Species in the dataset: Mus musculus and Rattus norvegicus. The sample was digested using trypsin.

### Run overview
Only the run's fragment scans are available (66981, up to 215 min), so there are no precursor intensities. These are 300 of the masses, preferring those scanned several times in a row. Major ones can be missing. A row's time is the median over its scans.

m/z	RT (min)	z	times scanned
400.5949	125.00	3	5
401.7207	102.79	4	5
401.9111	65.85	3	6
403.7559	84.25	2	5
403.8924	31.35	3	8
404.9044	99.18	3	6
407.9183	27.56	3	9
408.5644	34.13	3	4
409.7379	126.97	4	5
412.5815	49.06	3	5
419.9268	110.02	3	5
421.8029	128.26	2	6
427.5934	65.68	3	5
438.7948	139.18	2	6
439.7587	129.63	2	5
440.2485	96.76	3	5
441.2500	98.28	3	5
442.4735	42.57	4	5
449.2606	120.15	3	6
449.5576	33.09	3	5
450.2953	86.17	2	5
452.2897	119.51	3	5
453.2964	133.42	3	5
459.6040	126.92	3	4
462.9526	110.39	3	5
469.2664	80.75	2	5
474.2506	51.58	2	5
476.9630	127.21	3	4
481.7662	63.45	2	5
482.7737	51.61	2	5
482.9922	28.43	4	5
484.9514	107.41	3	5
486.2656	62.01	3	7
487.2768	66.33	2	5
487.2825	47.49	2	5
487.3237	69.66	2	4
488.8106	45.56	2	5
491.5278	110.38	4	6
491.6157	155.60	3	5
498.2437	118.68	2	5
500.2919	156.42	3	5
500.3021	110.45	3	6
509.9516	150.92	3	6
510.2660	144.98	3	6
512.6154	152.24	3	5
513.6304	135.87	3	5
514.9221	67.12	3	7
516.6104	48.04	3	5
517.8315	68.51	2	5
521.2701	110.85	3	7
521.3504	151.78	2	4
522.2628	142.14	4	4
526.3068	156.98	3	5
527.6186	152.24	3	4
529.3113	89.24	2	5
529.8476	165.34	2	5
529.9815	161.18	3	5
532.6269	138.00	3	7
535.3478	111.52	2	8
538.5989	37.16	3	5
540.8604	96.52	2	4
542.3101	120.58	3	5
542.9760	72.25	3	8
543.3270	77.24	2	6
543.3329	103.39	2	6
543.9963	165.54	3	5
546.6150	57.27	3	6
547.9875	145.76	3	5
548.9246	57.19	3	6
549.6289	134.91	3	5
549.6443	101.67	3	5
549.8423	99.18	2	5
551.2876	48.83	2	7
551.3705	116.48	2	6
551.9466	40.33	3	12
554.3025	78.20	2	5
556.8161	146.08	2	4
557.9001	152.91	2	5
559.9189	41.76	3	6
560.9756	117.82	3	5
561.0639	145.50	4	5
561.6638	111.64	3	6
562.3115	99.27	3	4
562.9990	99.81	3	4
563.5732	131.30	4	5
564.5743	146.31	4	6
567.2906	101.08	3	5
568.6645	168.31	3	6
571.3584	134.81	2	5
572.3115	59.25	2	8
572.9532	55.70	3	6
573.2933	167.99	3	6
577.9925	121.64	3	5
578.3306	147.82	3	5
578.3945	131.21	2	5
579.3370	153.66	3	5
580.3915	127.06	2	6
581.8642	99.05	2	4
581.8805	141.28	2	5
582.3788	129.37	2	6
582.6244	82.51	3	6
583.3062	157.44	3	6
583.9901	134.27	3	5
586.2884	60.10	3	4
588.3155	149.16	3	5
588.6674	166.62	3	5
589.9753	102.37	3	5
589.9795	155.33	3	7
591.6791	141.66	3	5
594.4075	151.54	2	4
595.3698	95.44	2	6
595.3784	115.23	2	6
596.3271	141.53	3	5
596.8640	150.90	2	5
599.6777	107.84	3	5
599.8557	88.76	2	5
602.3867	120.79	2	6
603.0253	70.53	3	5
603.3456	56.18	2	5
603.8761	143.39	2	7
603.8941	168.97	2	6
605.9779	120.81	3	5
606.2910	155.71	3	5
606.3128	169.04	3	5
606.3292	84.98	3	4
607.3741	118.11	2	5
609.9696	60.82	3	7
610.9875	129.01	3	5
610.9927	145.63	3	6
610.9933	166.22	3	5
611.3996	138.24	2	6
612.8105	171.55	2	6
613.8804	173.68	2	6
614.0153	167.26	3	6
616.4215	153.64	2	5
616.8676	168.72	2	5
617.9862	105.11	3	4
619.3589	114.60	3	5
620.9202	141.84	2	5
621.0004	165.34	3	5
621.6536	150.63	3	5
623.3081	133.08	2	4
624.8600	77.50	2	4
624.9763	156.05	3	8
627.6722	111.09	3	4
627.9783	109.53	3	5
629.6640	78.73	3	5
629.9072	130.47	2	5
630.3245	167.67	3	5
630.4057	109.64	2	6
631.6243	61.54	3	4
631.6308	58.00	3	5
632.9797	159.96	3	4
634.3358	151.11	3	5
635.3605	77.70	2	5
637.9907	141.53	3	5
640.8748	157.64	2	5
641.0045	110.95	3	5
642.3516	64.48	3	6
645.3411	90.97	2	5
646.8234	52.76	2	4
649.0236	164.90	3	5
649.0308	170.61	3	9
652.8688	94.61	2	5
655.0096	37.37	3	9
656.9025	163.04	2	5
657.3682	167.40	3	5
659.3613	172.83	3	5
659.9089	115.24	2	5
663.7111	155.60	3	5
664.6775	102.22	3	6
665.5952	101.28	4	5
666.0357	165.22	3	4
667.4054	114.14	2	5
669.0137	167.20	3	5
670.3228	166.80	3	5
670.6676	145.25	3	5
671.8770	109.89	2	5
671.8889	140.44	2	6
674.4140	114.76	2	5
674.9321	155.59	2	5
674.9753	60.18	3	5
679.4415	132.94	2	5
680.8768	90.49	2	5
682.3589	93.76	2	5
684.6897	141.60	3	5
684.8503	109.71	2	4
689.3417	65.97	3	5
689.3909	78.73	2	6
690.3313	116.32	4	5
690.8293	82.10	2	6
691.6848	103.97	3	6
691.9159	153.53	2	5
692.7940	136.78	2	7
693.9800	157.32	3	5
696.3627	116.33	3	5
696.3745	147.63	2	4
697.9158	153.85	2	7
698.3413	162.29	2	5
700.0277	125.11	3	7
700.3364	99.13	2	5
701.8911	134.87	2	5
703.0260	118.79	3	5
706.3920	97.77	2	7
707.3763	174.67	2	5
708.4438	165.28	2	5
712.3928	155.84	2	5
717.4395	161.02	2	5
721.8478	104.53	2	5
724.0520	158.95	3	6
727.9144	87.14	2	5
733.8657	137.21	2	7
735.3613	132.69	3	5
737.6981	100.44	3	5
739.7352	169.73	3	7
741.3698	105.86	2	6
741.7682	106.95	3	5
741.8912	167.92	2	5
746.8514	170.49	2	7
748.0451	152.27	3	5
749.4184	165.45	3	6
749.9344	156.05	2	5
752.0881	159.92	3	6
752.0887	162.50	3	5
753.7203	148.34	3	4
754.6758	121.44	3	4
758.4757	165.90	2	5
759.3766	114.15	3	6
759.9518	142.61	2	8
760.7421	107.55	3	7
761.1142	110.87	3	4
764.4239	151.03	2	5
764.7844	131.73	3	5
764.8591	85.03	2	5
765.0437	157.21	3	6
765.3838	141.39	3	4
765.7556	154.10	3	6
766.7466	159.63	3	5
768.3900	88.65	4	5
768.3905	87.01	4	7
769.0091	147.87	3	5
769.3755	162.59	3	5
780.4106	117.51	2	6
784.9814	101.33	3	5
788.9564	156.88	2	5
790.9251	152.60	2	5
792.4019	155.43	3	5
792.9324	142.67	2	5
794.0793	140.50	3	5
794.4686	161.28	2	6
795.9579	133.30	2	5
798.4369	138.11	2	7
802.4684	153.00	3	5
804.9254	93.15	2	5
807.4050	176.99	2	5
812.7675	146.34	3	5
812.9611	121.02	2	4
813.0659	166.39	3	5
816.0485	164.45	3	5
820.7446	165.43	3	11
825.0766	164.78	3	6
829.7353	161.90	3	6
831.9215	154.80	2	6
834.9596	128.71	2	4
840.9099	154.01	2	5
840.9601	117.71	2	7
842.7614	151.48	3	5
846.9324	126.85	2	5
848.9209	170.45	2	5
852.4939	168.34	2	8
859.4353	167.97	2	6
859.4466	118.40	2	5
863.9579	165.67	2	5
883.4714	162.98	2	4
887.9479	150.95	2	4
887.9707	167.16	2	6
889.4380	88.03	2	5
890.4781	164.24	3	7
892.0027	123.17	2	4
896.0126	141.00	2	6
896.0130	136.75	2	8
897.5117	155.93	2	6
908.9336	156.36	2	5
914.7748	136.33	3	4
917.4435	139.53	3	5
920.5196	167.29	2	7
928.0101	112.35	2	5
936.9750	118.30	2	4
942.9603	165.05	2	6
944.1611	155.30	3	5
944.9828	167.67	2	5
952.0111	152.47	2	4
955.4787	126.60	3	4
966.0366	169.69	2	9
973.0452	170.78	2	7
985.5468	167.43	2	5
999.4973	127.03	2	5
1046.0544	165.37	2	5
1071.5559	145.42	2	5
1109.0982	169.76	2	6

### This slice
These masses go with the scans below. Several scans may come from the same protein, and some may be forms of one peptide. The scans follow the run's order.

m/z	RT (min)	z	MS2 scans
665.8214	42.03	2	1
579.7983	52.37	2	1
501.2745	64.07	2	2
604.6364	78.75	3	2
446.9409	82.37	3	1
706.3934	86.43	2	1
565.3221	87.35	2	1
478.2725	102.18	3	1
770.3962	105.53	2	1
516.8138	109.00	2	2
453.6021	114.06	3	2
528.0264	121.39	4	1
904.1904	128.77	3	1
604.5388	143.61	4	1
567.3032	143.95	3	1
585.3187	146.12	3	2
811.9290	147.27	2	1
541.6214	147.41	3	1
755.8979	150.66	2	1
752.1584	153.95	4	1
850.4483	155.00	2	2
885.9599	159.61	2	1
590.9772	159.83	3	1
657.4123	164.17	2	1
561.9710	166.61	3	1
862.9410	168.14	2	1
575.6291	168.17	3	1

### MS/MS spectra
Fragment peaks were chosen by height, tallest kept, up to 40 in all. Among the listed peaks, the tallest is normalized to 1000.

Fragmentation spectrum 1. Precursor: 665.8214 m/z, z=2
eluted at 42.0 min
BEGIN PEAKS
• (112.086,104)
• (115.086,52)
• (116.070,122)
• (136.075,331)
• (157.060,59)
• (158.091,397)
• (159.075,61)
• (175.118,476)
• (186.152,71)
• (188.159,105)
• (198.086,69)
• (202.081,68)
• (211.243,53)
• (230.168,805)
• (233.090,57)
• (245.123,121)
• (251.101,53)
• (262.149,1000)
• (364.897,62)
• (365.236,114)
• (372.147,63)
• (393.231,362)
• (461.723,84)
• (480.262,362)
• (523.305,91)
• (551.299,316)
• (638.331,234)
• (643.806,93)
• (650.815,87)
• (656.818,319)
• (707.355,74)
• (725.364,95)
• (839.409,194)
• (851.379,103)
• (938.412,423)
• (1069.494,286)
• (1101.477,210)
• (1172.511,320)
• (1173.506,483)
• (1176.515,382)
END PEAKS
Shortlist:
* [+229.1629]-YSASSNTESR (prob. 99%)
Protein: Store-operated calcium entry-associated regulatory factor (Saraf, Q6AYN2, Rattus norvegicus)
Fragment matches:
112.09 imm. R-NH3
136.08 imm. Y
158.09 y1-NH3
159.08 int SA
175.12 y1
202.08 int SN
230.17 cleaved tag
245.12 y2-NH3
262.15 y2
365.24 a1
393.23 b1
480.26 b2
523.31 a3
551.30 b3
638.33 b4
656.82 precursor-H2O^2+
707.36 b5-H2O
725.36 b5
839.41 b6
851.38 y8
938.41 y9
1069.49 b8

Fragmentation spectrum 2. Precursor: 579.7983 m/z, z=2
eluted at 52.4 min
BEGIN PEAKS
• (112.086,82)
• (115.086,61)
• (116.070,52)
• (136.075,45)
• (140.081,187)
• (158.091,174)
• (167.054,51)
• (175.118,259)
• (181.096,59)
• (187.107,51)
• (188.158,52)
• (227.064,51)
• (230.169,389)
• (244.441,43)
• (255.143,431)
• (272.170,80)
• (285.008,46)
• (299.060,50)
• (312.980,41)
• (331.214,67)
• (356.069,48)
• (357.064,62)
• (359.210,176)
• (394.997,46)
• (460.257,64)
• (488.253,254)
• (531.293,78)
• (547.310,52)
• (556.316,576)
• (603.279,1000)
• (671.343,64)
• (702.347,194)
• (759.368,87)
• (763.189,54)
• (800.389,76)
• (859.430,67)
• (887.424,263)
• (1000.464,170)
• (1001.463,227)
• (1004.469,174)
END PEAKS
Shortlist:
* [+229.1629]-EEDVGQPR (prob. 99%)
Protein: Diphosphomevalonate decarboxylase (Mvd, Q62967, Rattus norvegicus)
Fragment matches:
112.09 imm. R-NH3
158.09 y1-NH3
175.12 y1
230.17 cleaved tag
255.14 y2-NH3
272.17 y2
331.21 a1
359.21 b1
460.26 a2
488.25 b2
556.32 y5
603.28 b3
671.34 y6
702.35 b4
759.37 b5
800.39 y7
859.43 a6
887.42 b6

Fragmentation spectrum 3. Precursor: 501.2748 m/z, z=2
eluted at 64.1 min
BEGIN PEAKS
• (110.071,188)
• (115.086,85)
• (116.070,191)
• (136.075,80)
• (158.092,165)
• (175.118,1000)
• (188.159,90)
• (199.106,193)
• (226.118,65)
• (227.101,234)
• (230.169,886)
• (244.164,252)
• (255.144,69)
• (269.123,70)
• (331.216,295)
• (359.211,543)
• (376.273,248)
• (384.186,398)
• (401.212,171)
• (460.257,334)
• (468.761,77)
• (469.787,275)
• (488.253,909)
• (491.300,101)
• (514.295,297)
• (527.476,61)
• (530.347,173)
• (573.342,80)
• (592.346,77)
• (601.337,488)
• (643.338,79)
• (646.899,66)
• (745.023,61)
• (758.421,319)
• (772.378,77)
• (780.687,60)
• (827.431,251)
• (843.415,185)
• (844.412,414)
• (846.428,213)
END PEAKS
Shortlist: not identified

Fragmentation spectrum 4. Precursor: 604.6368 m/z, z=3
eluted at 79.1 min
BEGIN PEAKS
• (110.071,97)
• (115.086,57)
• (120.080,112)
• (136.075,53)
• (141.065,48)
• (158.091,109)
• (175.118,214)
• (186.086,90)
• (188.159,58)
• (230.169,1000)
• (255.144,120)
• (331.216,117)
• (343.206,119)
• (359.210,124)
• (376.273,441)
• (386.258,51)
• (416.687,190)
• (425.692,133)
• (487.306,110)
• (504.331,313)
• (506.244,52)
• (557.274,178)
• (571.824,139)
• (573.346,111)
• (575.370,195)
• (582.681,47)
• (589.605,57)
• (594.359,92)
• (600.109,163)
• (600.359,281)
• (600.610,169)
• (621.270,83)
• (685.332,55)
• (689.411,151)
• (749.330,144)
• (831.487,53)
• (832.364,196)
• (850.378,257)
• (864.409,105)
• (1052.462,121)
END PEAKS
Shortlist:
* [+229.1629]-EM[+15.9949]DQTMAANAQK[+229.1629] (prob. 99%)
Protein: UMP-CMP kinase (Cmpk1, Q4KM73, Rattus norvegicus)
Fragment matches:
230.17 cleaved tag
331.22 a1
359.21 b1
376.27 y1
487.31 y2-NH3
504.33 y2
506.24 b2
557.27 b3-CH4SO
575.37 y3
621.27 b3
685.33 b4-CH4SO
689.41 y4
749.33 b4
831.49 y6
832.36 b5-H2O
850.38 b5
1052.46 b7

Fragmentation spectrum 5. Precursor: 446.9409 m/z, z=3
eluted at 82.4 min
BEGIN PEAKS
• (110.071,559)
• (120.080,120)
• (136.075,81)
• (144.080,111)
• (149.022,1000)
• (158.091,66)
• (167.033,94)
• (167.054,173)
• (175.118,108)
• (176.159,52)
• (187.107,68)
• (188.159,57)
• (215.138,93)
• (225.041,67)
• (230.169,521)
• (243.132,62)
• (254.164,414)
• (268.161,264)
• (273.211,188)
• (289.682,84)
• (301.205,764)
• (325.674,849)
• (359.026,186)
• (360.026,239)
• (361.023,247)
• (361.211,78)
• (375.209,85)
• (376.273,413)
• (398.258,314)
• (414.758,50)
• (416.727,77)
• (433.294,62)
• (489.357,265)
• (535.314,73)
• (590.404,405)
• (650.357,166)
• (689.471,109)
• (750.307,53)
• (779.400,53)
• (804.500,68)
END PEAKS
Shortlist:
* [+229.1629]-APHDVTLK[+229.1629] (prob. 99%)
Protein: Oncostatin-M-specific receptor subunit beta (Osmr, Q65Z14, Rattus norvegicus)
Fragment matches:
110.07 imm. H
215.14 int TL
230.17 cleaved tag
268.16 b3^2+
273.21 a1
301.21 b1
325.67 b4^2+
375.21 b5^2+
376.27 y1
398.26 b2
416.73 b6-H2O^2+
489.36 y2
535.31 b3
590.40 y3
689.47 y4
804.50 y5

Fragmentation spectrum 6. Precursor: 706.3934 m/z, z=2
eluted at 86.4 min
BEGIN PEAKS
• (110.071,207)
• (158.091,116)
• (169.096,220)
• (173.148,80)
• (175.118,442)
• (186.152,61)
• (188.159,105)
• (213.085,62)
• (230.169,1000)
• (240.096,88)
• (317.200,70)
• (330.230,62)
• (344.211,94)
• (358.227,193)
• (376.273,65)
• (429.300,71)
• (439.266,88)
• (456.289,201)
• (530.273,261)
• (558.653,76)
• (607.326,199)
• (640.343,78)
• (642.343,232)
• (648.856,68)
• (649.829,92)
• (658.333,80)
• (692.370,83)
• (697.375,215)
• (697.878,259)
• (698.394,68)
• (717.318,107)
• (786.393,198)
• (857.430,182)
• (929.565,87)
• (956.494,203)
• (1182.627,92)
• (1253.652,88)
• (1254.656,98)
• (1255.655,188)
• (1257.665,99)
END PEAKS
Shortlist:
* [+229.1629]-NGEQQAVPALR (prob. 99%)
Protein: Protein disulfide-isomerase A5 (Pdia5, Q5I0H9, Rattus norvegicus)
Fragment matches:
158.09 y1-NH3
175.12 y1
230.17 cleaved tag
344.21 b1
439.27 y4-NH3
456.29 y4
530.27 b3
658.33 b4
697.88 precursor-NH3^2+
786.39 b5
857.43 b6
956.49 b7

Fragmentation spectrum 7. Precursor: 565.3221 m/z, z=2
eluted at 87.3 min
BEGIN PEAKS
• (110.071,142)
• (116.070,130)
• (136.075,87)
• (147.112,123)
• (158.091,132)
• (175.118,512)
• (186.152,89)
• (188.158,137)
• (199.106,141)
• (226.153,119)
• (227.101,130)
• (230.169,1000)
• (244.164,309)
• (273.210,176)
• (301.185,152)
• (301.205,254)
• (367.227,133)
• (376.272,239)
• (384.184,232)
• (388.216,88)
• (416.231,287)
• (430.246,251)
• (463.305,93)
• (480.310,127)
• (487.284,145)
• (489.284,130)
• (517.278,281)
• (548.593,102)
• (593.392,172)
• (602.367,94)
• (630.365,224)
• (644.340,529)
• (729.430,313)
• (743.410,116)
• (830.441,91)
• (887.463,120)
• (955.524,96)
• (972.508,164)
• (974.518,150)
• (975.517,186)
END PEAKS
Shortlist:
* [+229.1629]-AESIVPER (prob. 99%)
Protein: Diphosphomevalonate decarboxylase (Mvd, Q62967, Rattus norvegicus)
Fragment matches:
158.09 y1-NH3
175.12 y1
230.17 cleaved tag
273.21 a1
301.21 b1
384.18 y3-NH3
430.25 b2
489.28 a3
517.28 b3
602.37 a4
630.37 b4
729.43 b5
955.52 b7

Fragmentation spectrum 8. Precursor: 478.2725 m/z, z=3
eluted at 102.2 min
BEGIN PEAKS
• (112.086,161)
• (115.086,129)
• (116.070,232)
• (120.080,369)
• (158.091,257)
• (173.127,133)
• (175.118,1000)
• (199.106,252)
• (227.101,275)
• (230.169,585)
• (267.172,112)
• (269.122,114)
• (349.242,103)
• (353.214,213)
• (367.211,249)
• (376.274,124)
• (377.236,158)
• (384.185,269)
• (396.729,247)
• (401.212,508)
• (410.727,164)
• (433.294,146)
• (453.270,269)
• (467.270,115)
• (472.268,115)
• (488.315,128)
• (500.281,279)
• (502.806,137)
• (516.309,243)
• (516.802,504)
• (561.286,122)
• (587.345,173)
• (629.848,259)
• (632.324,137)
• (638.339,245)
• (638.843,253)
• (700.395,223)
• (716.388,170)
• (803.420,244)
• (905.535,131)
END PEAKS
Shortlist:
* [+229.1629]-FRAESIVPER (prob. 99%)
Protein: Diphosphomevalonate decarboxylase (Mvd, Q62967, Rattus norvegicus)
Fragment matches:
112.09 imm. R-NH3
120.08 imm. F
158.09 y1-NH3
175.12 y1
199.11 int PE-CO
227.10 int PE
230.17 cleaved tag
267.17 b2^2+
349.24 a1
367.21 b4^2+
377.24 b1
384.19 y3-NH3
401.21 y3
410.73 b5^2+
467.27 b6^2+
472.27 precursor-H2O^3+
500.28 y4
516.31 b2-NH3
516.80 b7^2+
587.35 b3-NH3
629.85 b9^2+
700.40 y6
716.39 b4-NH3
803.42 b5-NH3

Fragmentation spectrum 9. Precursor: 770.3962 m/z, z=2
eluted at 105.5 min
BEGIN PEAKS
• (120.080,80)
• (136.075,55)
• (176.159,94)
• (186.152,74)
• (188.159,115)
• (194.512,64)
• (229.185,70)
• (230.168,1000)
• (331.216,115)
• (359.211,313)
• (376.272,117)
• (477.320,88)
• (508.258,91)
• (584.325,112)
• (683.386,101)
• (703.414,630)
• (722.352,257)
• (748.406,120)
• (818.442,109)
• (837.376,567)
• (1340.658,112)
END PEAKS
Shortlist:
* [+229.1629]-YDVDDPETK[+229.1629] (prob. 99%)
Protein: Oncostatin-M-specific receptor subunit beta (Osmr, Q65Z14, Rattus norvegicus)
Fragment matches:
136.08 imm. Y
230.17 cleaved tag
376.27 y1
477.32 y2
508.26 b2
703.41 y4
722.35 b4
818.44 y5
837.38 b5

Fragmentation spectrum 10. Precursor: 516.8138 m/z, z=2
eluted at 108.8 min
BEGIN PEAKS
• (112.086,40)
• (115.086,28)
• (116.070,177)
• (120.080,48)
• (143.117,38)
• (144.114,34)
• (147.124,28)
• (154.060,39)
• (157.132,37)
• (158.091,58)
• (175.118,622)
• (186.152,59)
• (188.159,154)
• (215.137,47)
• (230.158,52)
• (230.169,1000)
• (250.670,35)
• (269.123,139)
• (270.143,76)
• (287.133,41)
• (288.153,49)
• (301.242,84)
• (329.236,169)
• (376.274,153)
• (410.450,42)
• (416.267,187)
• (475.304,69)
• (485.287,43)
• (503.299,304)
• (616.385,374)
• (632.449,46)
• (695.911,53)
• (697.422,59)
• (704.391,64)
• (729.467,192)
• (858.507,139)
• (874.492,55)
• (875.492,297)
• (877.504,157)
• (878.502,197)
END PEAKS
Shortlist:
* [+229.1629]-VSSLIER (prob. 80%)
* anything else (prob. 20%)
Protein: Protein disulfide-isomerase A5 (Pdia5, Q5I0H9, Rattus norvegicus), if the peptide is right
Fragment matches:
112.09 imm. R-NH3
158.09 y1-NH3
175.12 y1
230.17 cleaved tag
270.14 int SSL-H2O
287.13 y2-NH3
288.15 int SSL
301.24 a1
329.24 b1
416.27 b2
475.30 a3
485.29 b3-H2O
503.30 b3
616.39 b4
704.39 y6
729.47 b5
858.51 b6

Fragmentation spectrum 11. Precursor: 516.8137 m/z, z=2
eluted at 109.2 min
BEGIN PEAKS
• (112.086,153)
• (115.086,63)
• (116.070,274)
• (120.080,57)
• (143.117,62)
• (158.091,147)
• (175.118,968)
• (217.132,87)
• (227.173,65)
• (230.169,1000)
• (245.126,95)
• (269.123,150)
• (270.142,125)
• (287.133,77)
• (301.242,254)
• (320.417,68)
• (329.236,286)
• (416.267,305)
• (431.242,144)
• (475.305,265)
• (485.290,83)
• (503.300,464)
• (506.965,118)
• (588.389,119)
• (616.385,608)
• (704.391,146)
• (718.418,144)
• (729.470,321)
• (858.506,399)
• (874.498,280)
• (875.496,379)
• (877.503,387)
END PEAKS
Shortlist:
* [+229.1629]-VSSLIER (prob. 80%)
* anything else (prob. 20%)
Protein: Protein disulfide-isomerase A5 (Pdia5, Q5I0H9, Rattus norvegicus), if the peptide is right
Fragment matches:
112.09 imm. R-NH3
158.09 y1-NH3
175.12 y1
227.17 int LI
230.17 cleaved tag
287.13 y2-NH3
301.24 a1
329.24 b1
416.27 b2
475.31 a3
485.29 b3-H2O
503.30 b3
588.39 a4
616.39 b4
704.39 y6
729.47 b5
858.51 b6

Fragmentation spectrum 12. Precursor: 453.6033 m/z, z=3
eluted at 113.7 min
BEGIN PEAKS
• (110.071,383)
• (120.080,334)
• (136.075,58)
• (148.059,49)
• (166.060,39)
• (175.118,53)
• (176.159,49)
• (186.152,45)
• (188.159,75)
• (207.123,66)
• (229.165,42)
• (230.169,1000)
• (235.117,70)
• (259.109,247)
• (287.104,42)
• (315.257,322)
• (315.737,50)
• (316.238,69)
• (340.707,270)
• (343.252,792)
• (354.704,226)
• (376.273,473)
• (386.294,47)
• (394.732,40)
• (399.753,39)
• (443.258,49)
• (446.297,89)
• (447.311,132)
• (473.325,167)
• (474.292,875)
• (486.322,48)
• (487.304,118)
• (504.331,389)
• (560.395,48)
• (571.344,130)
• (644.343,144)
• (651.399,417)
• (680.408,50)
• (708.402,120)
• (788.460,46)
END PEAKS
Shortlist:
* [+229.1629]-IMPHFQK[+229.1629] (prob. 99%)
Protein: Protein disulfide-isomerase A5 (Pdia5, Q5I0H9, Rattus norvegicus)
Fragment matches:
110.07 imm. H
120.08 imm. F
207.12 int PH-CO
230.17 cleaved tag
235.12 int PH
315.26 a1
343.25 b1
354.70 b4^2+
376.27 y1
394.73 y4^2+
443.26 y5^2+
446.30 a2
474.29 b2
486.32 y2-H2O
487.30 y2-NH3
504.33 y2
571.34 b3
651.40 y3
680.41 a4
708.40 b4
788.46 y4

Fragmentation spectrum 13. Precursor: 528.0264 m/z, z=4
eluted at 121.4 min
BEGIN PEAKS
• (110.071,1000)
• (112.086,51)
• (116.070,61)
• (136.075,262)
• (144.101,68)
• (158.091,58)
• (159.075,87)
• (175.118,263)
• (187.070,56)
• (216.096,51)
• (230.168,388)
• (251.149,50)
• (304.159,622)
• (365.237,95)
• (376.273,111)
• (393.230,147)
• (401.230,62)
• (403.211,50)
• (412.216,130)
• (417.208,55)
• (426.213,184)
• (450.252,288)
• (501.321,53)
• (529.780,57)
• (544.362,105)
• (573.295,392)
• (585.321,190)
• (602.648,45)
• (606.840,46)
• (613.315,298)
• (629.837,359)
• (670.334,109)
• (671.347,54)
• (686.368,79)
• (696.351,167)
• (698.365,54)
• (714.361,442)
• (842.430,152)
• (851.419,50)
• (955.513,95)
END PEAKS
Shortlist:
* [+229.1629]-YGYTHLSAGELLRDER (prob. 99%)
Protein: UMP-CMP kinase (Cmpk1, Q4KM73, Rattus norvegicus)
Fragment matches:
110.07 imm. H
112.09 imm. R-NH3
136.08 imm. Y
158.09 y1-NH3
159.08 int SA
175.12 y1
187.07 int GE
216.10 int SAG
230.17 cleaved tag
251.15 int HL
304.16 y2
365.24 a1
393.23 b1
401.23 y6^2+
417.21 b5-H2O^2+
426.21 b5^2+
450.25 b2
529.78 y9^2+
573.30 y10^2+
585.32 a3
602.65 b14^3+
613.32 b3
629.84 y11^2+
671.35 y5-NH3
686.37 a4
696.35 b4-H2O
698.37 y12^2+
714.36 b4
851.42 b5

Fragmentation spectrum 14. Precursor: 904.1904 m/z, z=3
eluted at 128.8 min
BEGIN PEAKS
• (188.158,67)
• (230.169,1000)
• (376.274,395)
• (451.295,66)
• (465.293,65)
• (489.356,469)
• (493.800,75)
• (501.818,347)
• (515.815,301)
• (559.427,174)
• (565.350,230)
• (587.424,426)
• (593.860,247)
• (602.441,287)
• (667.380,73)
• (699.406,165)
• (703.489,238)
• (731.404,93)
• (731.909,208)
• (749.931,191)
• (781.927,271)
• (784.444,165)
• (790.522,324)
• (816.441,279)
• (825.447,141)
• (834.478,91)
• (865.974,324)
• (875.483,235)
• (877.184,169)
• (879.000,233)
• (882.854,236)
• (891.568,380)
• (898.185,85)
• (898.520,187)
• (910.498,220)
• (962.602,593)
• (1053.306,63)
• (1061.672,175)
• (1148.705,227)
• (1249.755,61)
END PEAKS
Shortlist:
* [+229.1629]-K[+229.1629]PTGSTVGM[+15.9949]QTSVATSTLLK[+229.1629] (prob. 99%)
Protein: Diphosphomevalonate decarboxylase (Mvd, Q62967, Rattus norvegicus)
Fragment matches:
230.17 cleaved tag
376.27 y1
465.29 b5^2+
489.36 y2
515.82 b6^2+
559.43 a1
565.35 b7^2+
587.42 b1
593.86 b8^2+
602.44 y3
667.38 b9^2+
703.49 y4
731.40 b10^2+
781.93 b11^2+
790.52 y5
816.44 b12-H2O^2+
825.45 b12^2+
865.97 b13-H2O^2+
882.85 precursor-CH4SO^3+
891.57 y6
898.19 precursor-H2O^3+
898.52 precursor-NH3^3+
910.50 b14^2+
962.60 y7
1061.67 y8
1148.71 y9
1249.76 y10

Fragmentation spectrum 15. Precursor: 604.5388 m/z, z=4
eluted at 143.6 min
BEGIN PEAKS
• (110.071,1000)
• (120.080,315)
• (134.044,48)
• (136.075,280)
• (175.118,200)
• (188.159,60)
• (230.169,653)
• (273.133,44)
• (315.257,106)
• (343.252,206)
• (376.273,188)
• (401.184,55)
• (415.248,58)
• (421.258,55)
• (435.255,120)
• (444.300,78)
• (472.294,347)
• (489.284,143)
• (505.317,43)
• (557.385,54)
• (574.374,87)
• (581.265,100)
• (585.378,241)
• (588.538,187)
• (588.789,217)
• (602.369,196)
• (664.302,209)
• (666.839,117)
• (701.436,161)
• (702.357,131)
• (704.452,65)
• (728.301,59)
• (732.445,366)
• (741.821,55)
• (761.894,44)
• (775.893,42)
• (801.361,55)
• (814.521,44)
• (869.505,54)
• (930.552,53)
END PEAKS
Shortlist:
* [+229.1629]-IELFHYQDGAFHM[+15.9949]QYDR (prob. 99%)
Protein: Protein disulfide-isomerase A5 (Pdia5, Q5I0H9, Rattus norvegicus)
Fragment matches:
110.07 imm. H
120.08 imm. F
136.08 imm. Y
175.12 y1
230.17 cleaved tag
315.26 a1
343.25 b1
435.26 b5^2+
444.30 a2
472.29 b2
557.39 a3
581.27 y4
585.38 b3
588.54 precursor-CH4SO^4+
588.79 precursor-CH4SO^4+ isotope
664.30 y5-CH4SO
666.84 b9^2+
702.36 b10^2+
704.45 a4
728.30 y5
732.45 b4
775.89 b11^2+
801.36 y6-CH4SO
869.51 b5

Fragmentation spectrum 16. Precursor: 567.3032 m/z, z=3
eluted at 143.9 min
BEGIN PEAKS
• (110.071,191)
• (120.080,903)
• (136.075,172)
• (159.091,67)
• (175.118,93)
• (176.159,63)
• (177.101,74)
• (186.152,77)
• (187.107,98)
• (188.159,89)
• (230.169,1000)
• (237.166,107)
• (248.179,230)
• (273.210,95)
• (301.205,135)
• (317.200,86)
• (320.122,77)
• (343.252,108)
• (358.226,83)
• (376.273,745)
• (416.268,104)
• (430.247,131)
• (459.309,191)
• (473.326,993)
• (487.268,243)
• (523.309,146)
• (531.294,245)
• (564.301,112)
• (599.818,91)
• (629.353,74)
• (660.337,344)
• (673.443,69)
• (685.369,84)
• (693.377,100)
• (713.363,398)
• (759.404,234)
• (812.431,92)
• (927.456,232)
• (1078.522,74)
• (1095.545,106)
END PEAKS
Shortlist:
* [+229.1629]-SVDEVFGDVM[+15.9949]K[+229.1629] (prob. 99%)
Protein: UMP-CMP kinase (Cmpk1, Q4KM73, Rattus norvegicus)
Fragment matches:
120.08 imm. F
230.17 cleaved tag
317.20 b1
320.12 int FGD
376.27 y1
416.27 b2
459.31 y2-CH4SO
523.31 y2
531.29 b3
660.34 b4
759.40 b5
1078.52 b8

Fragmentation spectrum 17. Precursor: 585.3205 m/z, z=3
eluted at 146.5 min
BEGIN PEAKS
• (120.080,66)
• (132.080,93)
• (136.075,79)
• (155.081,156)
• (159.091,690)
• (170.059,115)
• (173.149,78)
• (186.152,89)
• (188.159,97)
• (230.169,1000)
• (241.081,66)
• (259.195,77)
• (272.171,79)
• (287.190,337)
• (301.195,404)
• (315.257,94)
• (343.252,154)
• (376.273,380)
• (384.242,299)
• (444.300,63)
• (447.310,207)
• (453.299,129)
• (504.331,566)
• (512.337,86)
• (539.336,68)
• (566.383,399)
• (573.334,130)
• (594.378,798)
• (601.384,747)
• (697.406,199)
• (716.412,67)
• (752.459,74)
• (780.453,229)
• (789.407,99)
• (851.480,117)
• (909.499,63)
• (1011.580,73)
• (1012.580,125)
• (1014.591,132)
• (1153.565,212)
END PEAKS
Shortlist:
* [+229.1629]-GPPLWEEDPGAK[+229.1629] (prob. 99%)
Protein: Protein disulfide-isomerase A5 (Pdia5, Q5I0H9, Rattus norvegicus)
Fragment matches:
155.08 int PG
159.09 imm. W
230.17 cleaved tag
259.20 a1
287.19 b1
301.20 y4^2+
376.27 y1
384.24 b2
447.31 y2
453.30 a3
504.33 y3
566.38 a4
594.38 b4
601.38 y4
716.41 y5
752.46 a5
780.45 b5
909.50 b6
1153.57 b8

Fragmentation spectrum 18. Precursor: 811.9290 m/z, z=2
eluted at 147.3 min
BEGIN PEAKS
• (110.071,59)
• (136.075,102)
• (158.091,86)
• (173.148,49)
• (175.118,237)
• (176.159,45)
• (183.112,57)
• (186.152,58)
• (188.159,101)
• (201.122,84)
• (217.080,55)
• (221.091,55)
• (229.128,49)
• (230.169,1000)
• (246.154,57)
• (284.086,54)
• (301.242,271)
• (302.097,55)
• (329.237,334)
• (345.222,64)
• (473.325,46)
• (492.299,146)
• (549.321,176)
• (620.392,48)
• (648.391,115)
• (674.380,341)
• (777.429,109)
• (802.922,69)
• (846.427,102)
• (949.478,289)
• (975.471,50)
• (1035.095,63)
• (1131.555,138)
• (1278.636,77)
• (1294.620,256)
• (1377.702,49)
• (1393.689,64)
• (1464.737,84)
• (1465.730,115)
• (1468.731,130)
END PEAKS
Shortlist:
* [+229.1629]-VYGVEGDLSEVAR (prob. 99%)
Protein: Diphosphomevalonate decarboxylase (Mvd, Q62967, Rattus norvegicus)
Fragment matches:
136.08 imm. Y
158.09 y1-NH3
175.12 y1
183.11 int LS-H2O
201.12 int LS
217.08 int SE
221.09 int YG
229.13 y2-NH3
230.17 cleaved tag
246.15 y2
284.09 int EGD-H2O
301.24 a1
302.10 int EGD
329.24 b1
345.22 y3
492.30 b2
549.32 b3
620.39 a4
648.39 b4
674.38 y6
777.43 b5
802.92 precursor-H2O^2+
846.43 y8
949.48 b7
975.47 y9
1131.56 y11
1278.64 b10
1294.62 y12
1377.70 b11

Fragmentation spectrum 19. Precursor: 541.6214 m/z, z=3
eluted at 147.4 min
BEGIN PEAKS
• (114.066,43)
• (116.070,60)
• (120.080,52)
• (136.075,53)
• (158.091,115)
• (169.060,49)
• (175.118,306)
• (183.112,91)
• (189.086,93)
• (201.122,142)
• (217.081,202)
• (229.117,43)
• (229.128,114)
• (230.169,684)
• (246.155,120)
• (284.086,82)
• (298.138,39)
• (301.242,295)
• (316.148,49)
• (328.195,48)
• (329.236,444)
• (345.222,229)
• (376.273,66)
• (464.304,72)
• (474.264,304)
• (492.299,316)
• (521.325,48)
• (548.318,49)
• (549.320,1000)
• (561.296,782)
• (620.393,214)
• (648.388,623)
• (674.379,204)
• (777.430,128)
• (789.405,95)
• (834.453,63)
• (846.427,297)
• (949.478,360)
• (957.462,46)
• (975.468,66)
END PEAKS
The same neutral mass as scan 18, at another charge and at about the same time. The peaks in common include that scan's b5, b7, y1, y2, y3, y6, y8 and y9.
Shortlist:
* [+229.1629]-VYGVEGDLSEVAR (prob. 99%)
Protein: Diphosphomevalonate decarboxylase (Mvd, Q62967, Rattus norvegicus)
Fragment matches:
136.08 imm. Y
158.09 y1-NH3
175.12 y1
183.11 int LS-H2O
189.09 int SE-CO
201.12 int LS
217.08 int SE
229.12 int VE
229.13 y2-NH3
230.17 cleaved tag
246.16 y2
298.14 int DLS-H2O
301.24 a1
316.15 int DLS
328.20 y3-NH3
329.24 b1
345.22 y3
464.30 a2
474.26 y4
492.30 b2
521.33 a3
549.32 b3
561.30 y5
620.39 a4
648.39 b4
674.38 y6
777.43 b5
789.41 y7
834.45 b6
846.43 y8
949.48 b7
957.46 y9-H2O
975.47 y9

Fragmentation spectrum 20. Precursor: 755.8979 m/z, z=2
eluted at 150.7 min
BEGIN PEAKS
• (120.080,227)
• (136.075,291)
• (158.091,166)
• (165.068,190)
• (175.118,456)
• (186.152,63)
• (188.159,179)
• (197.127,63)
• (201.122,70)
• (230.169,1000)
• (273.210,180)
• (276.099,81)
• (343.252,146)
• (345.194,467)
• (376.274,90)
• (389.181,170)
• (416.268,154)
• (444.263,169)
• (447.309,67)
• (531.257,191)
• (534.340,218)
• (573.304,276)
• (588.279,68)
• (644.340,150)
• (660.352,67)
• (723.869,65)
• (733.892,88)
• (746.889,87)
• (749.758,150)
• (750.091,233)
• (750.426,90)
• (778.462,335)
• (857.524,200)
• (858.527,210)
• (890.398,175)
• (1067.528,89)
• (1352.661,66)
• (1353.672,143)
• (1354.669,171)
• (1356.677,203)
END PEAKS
Shortlist:
* [+229.1629]-DVEALTLYSDR (prob. 99%)
Protein: Store-operated calcium entry-associated regulatory factor (Saraf, Q6AYN2, Rattus norvegicus)
Fragment matches:
136.08 imm. Y
158.09 y1-NH3
175.12 y1
230.17 cleaved tag
345.19 b1
416.27 a2
444.26 b2
573.30 b3
644.34 b4
746.89 precursor-H2O^2+
1067.53 y9

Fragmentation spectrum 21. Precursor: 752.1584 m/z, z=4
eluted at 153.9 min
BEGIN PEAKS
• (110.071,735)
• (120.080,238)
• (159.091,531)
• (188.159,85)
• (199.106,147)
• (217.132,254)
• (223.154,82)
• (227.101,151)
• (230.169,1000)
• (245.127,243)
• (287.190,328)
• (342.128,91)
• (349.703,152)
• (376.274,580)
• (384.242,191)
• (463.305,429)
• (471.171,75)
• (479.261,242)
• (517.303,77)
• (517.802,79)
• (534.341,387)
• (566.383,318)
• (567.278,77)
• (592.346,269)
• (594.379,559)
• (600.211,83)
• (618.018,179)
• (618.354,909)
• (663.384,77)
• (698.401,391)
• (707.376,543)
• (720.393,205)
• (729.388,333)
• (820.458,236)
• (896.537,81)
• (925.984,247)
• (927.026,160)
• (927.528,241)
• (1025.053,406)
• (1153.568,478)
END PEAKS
Relative to scan 17, the neutral mass is about 1251.66 Da heavier. Recurring here: that scan's b1, b2, b4, b8 and y1. Shifted by that mass, divided by the ion's charge: that scan's y4^2+ to 927.03 (y13^2+ here).
Shortlist:
* [+229.1629]-GPPLWEEDPGAK[+229.1629]DVVHIDSEK[+229.1629] (prob. 98%)
Protein: Protein disulfide-isomerase A5 (Pdia5, Q5I0H9, Rattus norvegicus)
Fragment matches:
110.07 imm. H
159.09 imm. W
230.17 cleaved tag
287.19 b1
342.13 int EDP
376.27 y1
384.24 b2
471.17 int EEDP
479.26 y6^2+
566.38 a4
592.35 y3
594.38 b4
618.35 y13^3+
698.40 int PGAK[+229.1629]D
707.38 y4
729.39 b16^3+
820.46 y5
925.98 b13^2+
927.03 y13^2+
927.53 y13^2+ isotope
1025.05 b15^2+
1153.57 b8

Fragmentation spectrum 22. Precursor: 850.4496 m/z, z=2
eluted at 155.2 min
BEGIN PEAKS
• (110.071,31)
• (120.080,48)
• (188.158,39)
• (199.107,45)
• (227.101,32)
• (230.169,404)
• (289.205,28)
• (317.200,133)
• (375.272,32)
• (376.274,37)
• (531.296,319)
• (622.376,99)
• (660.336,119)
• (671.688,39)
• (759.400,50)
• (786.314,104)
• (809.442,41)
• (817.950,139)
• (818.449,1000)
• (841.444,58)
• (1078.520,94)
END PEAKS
Same neutral mass as scan 16, in a different charge state, but 11 min later. Recurring here: that scan's b1, b3, b4, b5, b8 and y1.
Shortlist:
* [+229.1629]-SVDEVFGDVM[+15.9949]K[+229.1629] (prob. 99%)
Protein: UMP-CMP kinase (Cmpk1, Q4KM73, Rattus norvegicus)
Fragment matches:
120.08 imm. F
230.17 cleaved tag
289.21 a1
317.20 b1
376.27 y1
531.30 b3
622.38 y3
660.34 b4
759.40 b5
818.45 precursor-CH4SO^2+
841.44 precursor-H2O^2+
1078.52 b8

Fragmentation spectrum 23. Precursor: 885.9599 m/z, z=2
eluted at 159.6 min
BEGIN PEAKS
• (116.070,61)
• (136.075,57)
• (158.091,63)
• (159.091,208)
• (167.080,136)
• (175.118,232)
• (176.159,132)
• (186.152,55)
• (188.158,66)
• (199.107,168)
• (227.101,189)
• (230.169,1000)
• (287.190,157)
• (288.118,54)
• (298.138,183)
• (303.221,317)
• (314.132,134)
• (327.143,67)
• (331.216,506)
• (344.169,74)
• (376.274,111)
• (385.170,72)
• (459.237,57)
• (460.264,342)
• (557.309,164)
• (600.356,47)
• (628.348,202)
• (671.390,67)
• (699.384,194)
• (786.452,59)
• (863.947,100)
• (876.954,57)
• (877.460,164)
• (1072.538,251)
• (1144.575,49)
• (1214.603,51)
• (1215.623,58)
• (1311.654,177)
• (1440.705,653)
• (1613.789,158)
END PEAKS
Shortlist:
* [+229.1629]-TPEAAPSEALDVWR (prob. 90%)
Protein: Oncostatin-M-specific receptor subunit beta (Osmr, Q65Z14, Rattus norvegicus)
Fragment matches:
158.09 y1-NH3
159.09 imm. W
175.12 y1
199.11 int PE-CO
227.10 int PE
230.17 cleaved tag
288.12 int SEA
298.14 int PEA
303.22 a1
314.13 int PSE
331.22 b1
344.17 y2-NH3
385.17 int APSE
460.26 y3
557.31 b3
600.36 a4
628.35 b4
671.39 a5
699.38 b5
876.95 precursor-H2O^2+
1072.54 y9
1214.60 y11
1311.65 b11
1440.71 y13

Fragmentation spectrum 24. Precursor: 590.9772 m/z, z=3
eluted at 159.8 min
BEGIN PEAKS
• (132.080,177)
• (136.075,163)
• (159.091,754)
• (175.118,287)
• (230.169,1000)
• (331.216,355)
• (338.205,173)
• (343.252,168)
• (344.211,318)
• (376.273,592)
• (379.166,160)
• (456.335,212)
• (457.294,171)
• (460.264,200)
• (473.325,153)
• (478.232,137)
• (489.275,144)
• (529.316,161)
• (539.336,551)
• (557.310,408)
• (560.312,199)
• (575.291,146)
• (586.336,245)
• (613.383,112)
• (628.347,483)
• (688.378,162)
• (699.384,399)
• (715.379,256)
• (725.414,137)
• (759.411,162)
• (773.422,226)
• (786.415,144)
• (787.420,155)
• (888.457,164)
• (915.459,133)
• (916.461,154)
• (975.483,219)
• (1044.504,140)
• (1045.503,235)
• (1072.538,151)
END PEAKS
The same neutral mass as scan 23, at another charge and at about the same time. Recurring here: that scan's b1, b3, b4, b5, y1, y3 and y9.
Shortlist:
* [+229.1629]-TPEAAPSEALDVWR (prob. 99%)
Protein: Oncostatin-M-specific receptor subunit beta (Osmr, Q65Z14, Rattus norvegicus)
Fragment matches:
159.09 imm. W
175.12 y1
230.17 cleaved tag
331.22 b1
460.26 y3
529.32 a3
557.31 b3
575.29 y4
628.35 b4
688.38 y5
699.38 b5
759.41 y6
888.46 y7
975.48 y8
1072.54 y9

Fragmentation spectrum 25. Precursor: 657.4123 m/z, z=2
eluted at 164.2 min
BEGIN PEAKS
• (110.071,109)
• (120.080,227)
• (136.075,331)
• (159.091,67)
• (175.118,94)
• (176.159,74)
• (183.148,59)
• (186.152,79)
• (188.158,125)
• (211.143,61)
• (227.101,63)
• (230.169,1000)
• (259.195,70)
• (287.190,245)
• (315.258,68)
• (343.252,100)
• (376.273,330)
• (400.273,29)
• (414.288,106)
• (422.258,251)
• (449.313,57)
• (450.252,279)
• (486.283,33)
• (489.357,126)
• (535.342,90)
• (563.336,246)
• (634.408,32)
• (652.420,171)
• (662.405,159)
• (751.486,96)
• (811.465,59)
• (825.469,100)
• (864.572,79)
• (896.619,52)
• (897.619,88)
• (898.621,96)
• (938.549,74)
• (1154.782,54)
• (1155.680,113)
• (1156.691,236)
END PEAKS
Shortlist:
* [+229.1629]-GYLVYLK[+229.1629] (prob. 99%)
Protein: Oncostatin-M-specific receptor subunit beta (Osmr, Q65Z14, Rattus norvegicus)
Fragment matches:
136.08 imm. Y
230.17 cleaved tag
259.20 a1
287.19 b1
376.27 y1
422.26 a2
450.25 b2
489.36 y2
535.34 a3
563.34 b3
634.41 y3-H2O
652.42 y3
662.41 b4
751.49 y4
825.47 b5
864.57 y5
938.55 b6

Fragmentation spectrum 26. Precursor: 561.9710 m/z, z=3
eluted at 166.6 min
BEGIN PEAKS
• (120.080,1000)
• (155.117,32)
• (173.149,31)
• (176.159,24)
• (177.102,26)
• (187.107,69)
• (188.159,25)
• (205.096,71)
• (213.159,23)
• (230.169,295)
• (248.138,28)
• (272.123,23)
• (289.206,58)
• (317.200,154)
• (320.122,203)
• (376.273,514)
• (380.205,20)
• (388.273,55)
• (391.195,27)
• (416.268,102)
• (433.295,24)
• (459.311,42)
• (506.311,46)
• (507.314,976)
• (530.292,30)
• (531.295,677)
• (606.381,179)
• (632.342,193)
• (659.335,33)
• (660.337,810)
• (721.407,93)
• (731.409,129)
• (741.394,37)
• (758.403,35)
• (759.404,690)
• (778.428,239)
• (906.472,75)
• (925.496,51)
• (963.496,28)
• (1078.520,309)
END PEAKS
Relative to scan 22, the neutral mass is about 15.99 Da lighter. The peaks in common include that scan's b1, b3, b4, b5, b8 and y1. Shifted by that mass: that scan's y3 to 606.38.
Shortlist:
* [+229.1629]-SVDEVFGDVMK[+229.1629] (prob. 99%)
Protein: UMP-CMP kinase (Cmpk1, Q4KM73, Rattus norvegicus)
Fragment matches:
120.08 imm. F
177.10 int FG-CO
205.10 int FG
230.17 cleaved tag
272.12 int GDV
289.21 a1
317.20 b1
320.12 int FGD
376.27 y1
388.27 a2
416.27 b2
507.31 y2
531.30 b3
606.38 y3
632.34 a4
660.34 b4
721.41 y4
731.41 a5
741.39 b5-H2O
759.40 b5
778.43 y5
906.47 b6
925.50 y6
963.50 b7
1078.52 b8

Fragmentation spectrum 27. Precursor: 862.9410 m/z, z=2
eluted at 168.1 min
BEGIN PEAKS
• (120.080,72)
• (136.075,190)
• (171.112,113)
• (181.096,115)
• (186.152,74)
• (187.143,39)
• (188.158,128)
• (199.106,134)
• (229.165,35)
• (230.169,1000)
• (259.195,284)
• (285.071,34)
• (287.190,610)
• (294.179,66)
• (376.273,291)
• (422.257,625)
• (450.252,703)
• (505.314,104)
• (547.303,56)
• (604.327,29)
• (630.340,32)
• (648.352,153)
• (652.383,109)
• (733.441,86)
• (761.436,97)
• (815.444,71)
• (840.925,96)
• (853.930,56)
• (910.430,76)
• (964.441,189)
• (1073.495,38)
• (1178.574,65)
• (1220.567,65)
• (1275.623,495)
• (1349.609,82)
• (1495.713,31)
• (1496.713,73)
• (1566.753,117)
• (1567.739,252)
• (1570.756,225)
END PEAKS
Shortlist:
* [+229.1629]-GYPTIC[+45.9877]YFEK[+229.1629] (prob. 99%)
Protein: Protein disulfide-isomerase A5 (Pdia5, Q5I0H9, Rattus norvegicus)
Fragment matches:
120.08 imm. F
136.08 imm. Y
171.11 int PT-CO
181.10 int PT-H2O
199.11 int PT
230.17 cleaved tag
259.20 a1
287.19 b1
376.27 y1
422.26 a2
450.25 b2
505.31 y2
547.30 b3
630.34 b4-H2O
648.35 b4
652.38 y3
733.44 a5
761.44 b5
815.44 y4
853.93 precursor-H2O^2+
910.43 b6
964.44 y5
1073.50 b7
1178.57 y7
1220.57 b8
1275.62 y8
1349.61 b9

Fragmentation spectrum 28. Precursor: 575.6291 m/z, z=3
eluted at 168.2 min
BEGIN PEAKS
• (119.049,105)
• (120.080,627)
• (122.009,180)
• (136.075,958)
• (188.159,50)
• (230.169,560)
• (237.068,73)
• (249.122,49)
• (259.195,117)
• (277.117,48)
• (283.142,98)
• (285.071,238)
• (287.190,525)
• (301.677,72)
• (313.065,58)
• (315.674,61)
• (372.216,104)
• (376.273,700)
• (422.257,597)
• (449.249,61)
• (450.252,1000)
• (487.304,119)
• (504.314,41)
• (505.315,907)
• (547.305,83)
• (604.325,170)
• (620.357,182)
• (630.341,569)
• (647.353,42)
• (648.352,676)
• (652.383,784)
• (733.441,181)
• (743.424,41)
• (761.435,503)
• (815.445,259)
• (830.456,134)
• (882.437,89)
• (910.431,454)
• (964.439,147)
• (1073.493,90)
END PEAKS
Same neutral mass as scan 27, at another charge and at about the same time. Shared peaks include scan 27's b5, b6, b7, y1, y2, y3, y4 and y5.
Shortlist:
* [+229.1629]-GYPTIC[+45.9877]YFEK[+229.1629] (prob. 99%)
Protein: Protein disulfide-isomerase A5 (Pdia5, Q5I0H9, Rattus norvegicus)
Fragment matches:
120.08 imm. F
136.08 imm. Y
230.17 cleaved tag
249.12 int FE-CO
259.20 a1
277.12 int FE
285.07 int C[+45.9877]Y-CO
287.19 b1
313.07 int C[+45.9877]Y
376.27 y1
422.26 a2
450.25 b2
487.30 y2-H2O
505.32 y2
547.31 b3
620.36 a4
630.34 b4-H2O
648.35 b4
652.38 y3
733.44 a5
743.42 b5-H2O
761.44 b5
815.45 y4
882.44 a6
910.43 b6
964.44 y5
1073.49 b7

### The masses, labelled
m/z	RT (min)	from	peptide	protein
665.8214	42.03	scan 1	[+229.1629]-YSASSNTESR	Saraf
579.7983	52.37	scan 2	[+229.1629]-EEDVGQPR	Mvd
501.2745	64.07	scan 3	unknown	-
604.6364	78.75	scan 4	[+229.1629]-EM[+15.9949]DQTMAANAQK[+229.1629]	Cmpk1
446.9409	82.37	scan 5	[+229.1629]-APHDVTLK[+229.1629]	Osmr
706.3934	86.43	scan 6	[+229.1629]-NGEQQAVPALR	Pdia5
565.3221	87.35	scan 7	[+229.1629]-AESIVPER	Mvd
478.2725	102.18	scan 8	[+229.1629]-FRAESIVPER	Mvd
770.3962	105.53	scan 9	[+229.1629]-YDVDDPETK[+229.1629]	Osmr
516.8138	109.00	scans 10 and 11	[+229.1629]-VSSLIER (uncertain)	Pdia5, if the peptide is right
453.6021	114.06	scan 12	[+229.1629]-IMPHFQK[+229.1629]	Pdia5
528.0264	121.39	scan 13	[+229.1629]-YGYTHLSAGELLRDER	Cmpk1
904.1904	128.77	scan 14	[+229.1629]-K[+229.1629]PTGSTVGM[+15.9949]QTSVATSTLLK[+229.1629]	Mvd
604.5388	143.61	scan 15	[+229.1629]-IELFHYQDGAFHM[+15.9949]QYDR	Pdia5
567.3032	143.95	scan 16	[+229.1629]-SVDEVFGDVM[+15.9949]K[+229.1629]	Cmpk1
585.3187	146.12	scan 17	[+229.1629]-GPPLWEEDPGAK[+229.1629]	Pdia5
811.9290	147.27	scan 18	[+229.1629]-VYGVEGDLSEVAR	Mvd
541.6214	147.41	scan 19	[+229.1629]-VYGVEGDLSEVAR	Mvd
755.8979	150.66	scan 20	[+229.1629]-DVEALTLYSDR	Saraf
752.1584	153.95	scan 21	[+229.1629]-GPPLWEEDPGAK[+229.1629]DVVHIDSEK[+229.1629]	Pdia5
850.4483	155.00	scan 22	[+229.1629]-SVDEVFGDVM[+15.9949]K[+229.1629]	Cmpk1
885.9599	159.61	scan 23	[+229.1629]-TPEAAPSEALDVWR	Osmr
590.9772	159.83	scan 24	[+229.1629]-TPEAAPSEALDVWR	Osmr
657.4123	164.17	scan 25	[+229.1629]-GYLVYLK[+229.1629]	Osmr
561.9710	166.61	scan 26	[+229.1629]-SVDEVFGDVMK[+229.1629]	Cmpk1
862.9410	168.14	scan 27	[+229.1629]-GYPTIC[+45.9877]YFEK[+229.1629]	Pdia5
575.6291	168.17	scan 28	[+229.1629]-GYPTIC[+45.9877]YFEK[+229.1629]	Pdia5

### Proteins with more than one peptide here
- Scans 1 and 20: 2 peptides of Store-operated calcium entry-associated regulatory factor (Saraf, Q6AYN2, Rattus norvegicus). These scans cover residues 42-52 and 312-321 of its 334 residues.
- Scans 2, 7, 8, 14, 18 and 19: 5 peptides of Diphosphomevalonate decarboxylase (Mvd, Q62967, Rattus norvegicus). These scans cover residues 72-79, 142-154 and 208-237 of its 401 residues.
- Scans 4, 13, 16, 22 and 26: 3 peptides of UMP-CMP kinase (Cmpk1, Q4KM73, Rattus norvegicus). These scans cover residues 27-42, 75-86 and 180-190 of its 196 residues.
- Scans 5, 9, 23, 24 and 25: 4 peptides of Oncostatin-M-specific receptor subunit beta (Osmr, Q65Z14, Rattus norvegicus). These scans cover residues 333-340, 423-436, 657-663 and 687-695 of its 962 residues.
- Scans 6, 12, 15, 17, 21, 27 and 28: 6 peptides of Protein disulfide-isomerase A5 (Pdia5, Q5I0H9, Rattus norvegicus). These scans cover residues 106-122, 138-158, 186-192, 224-233 and 358-368 of its 517 residues. Scans 10 and 11 may belong here too.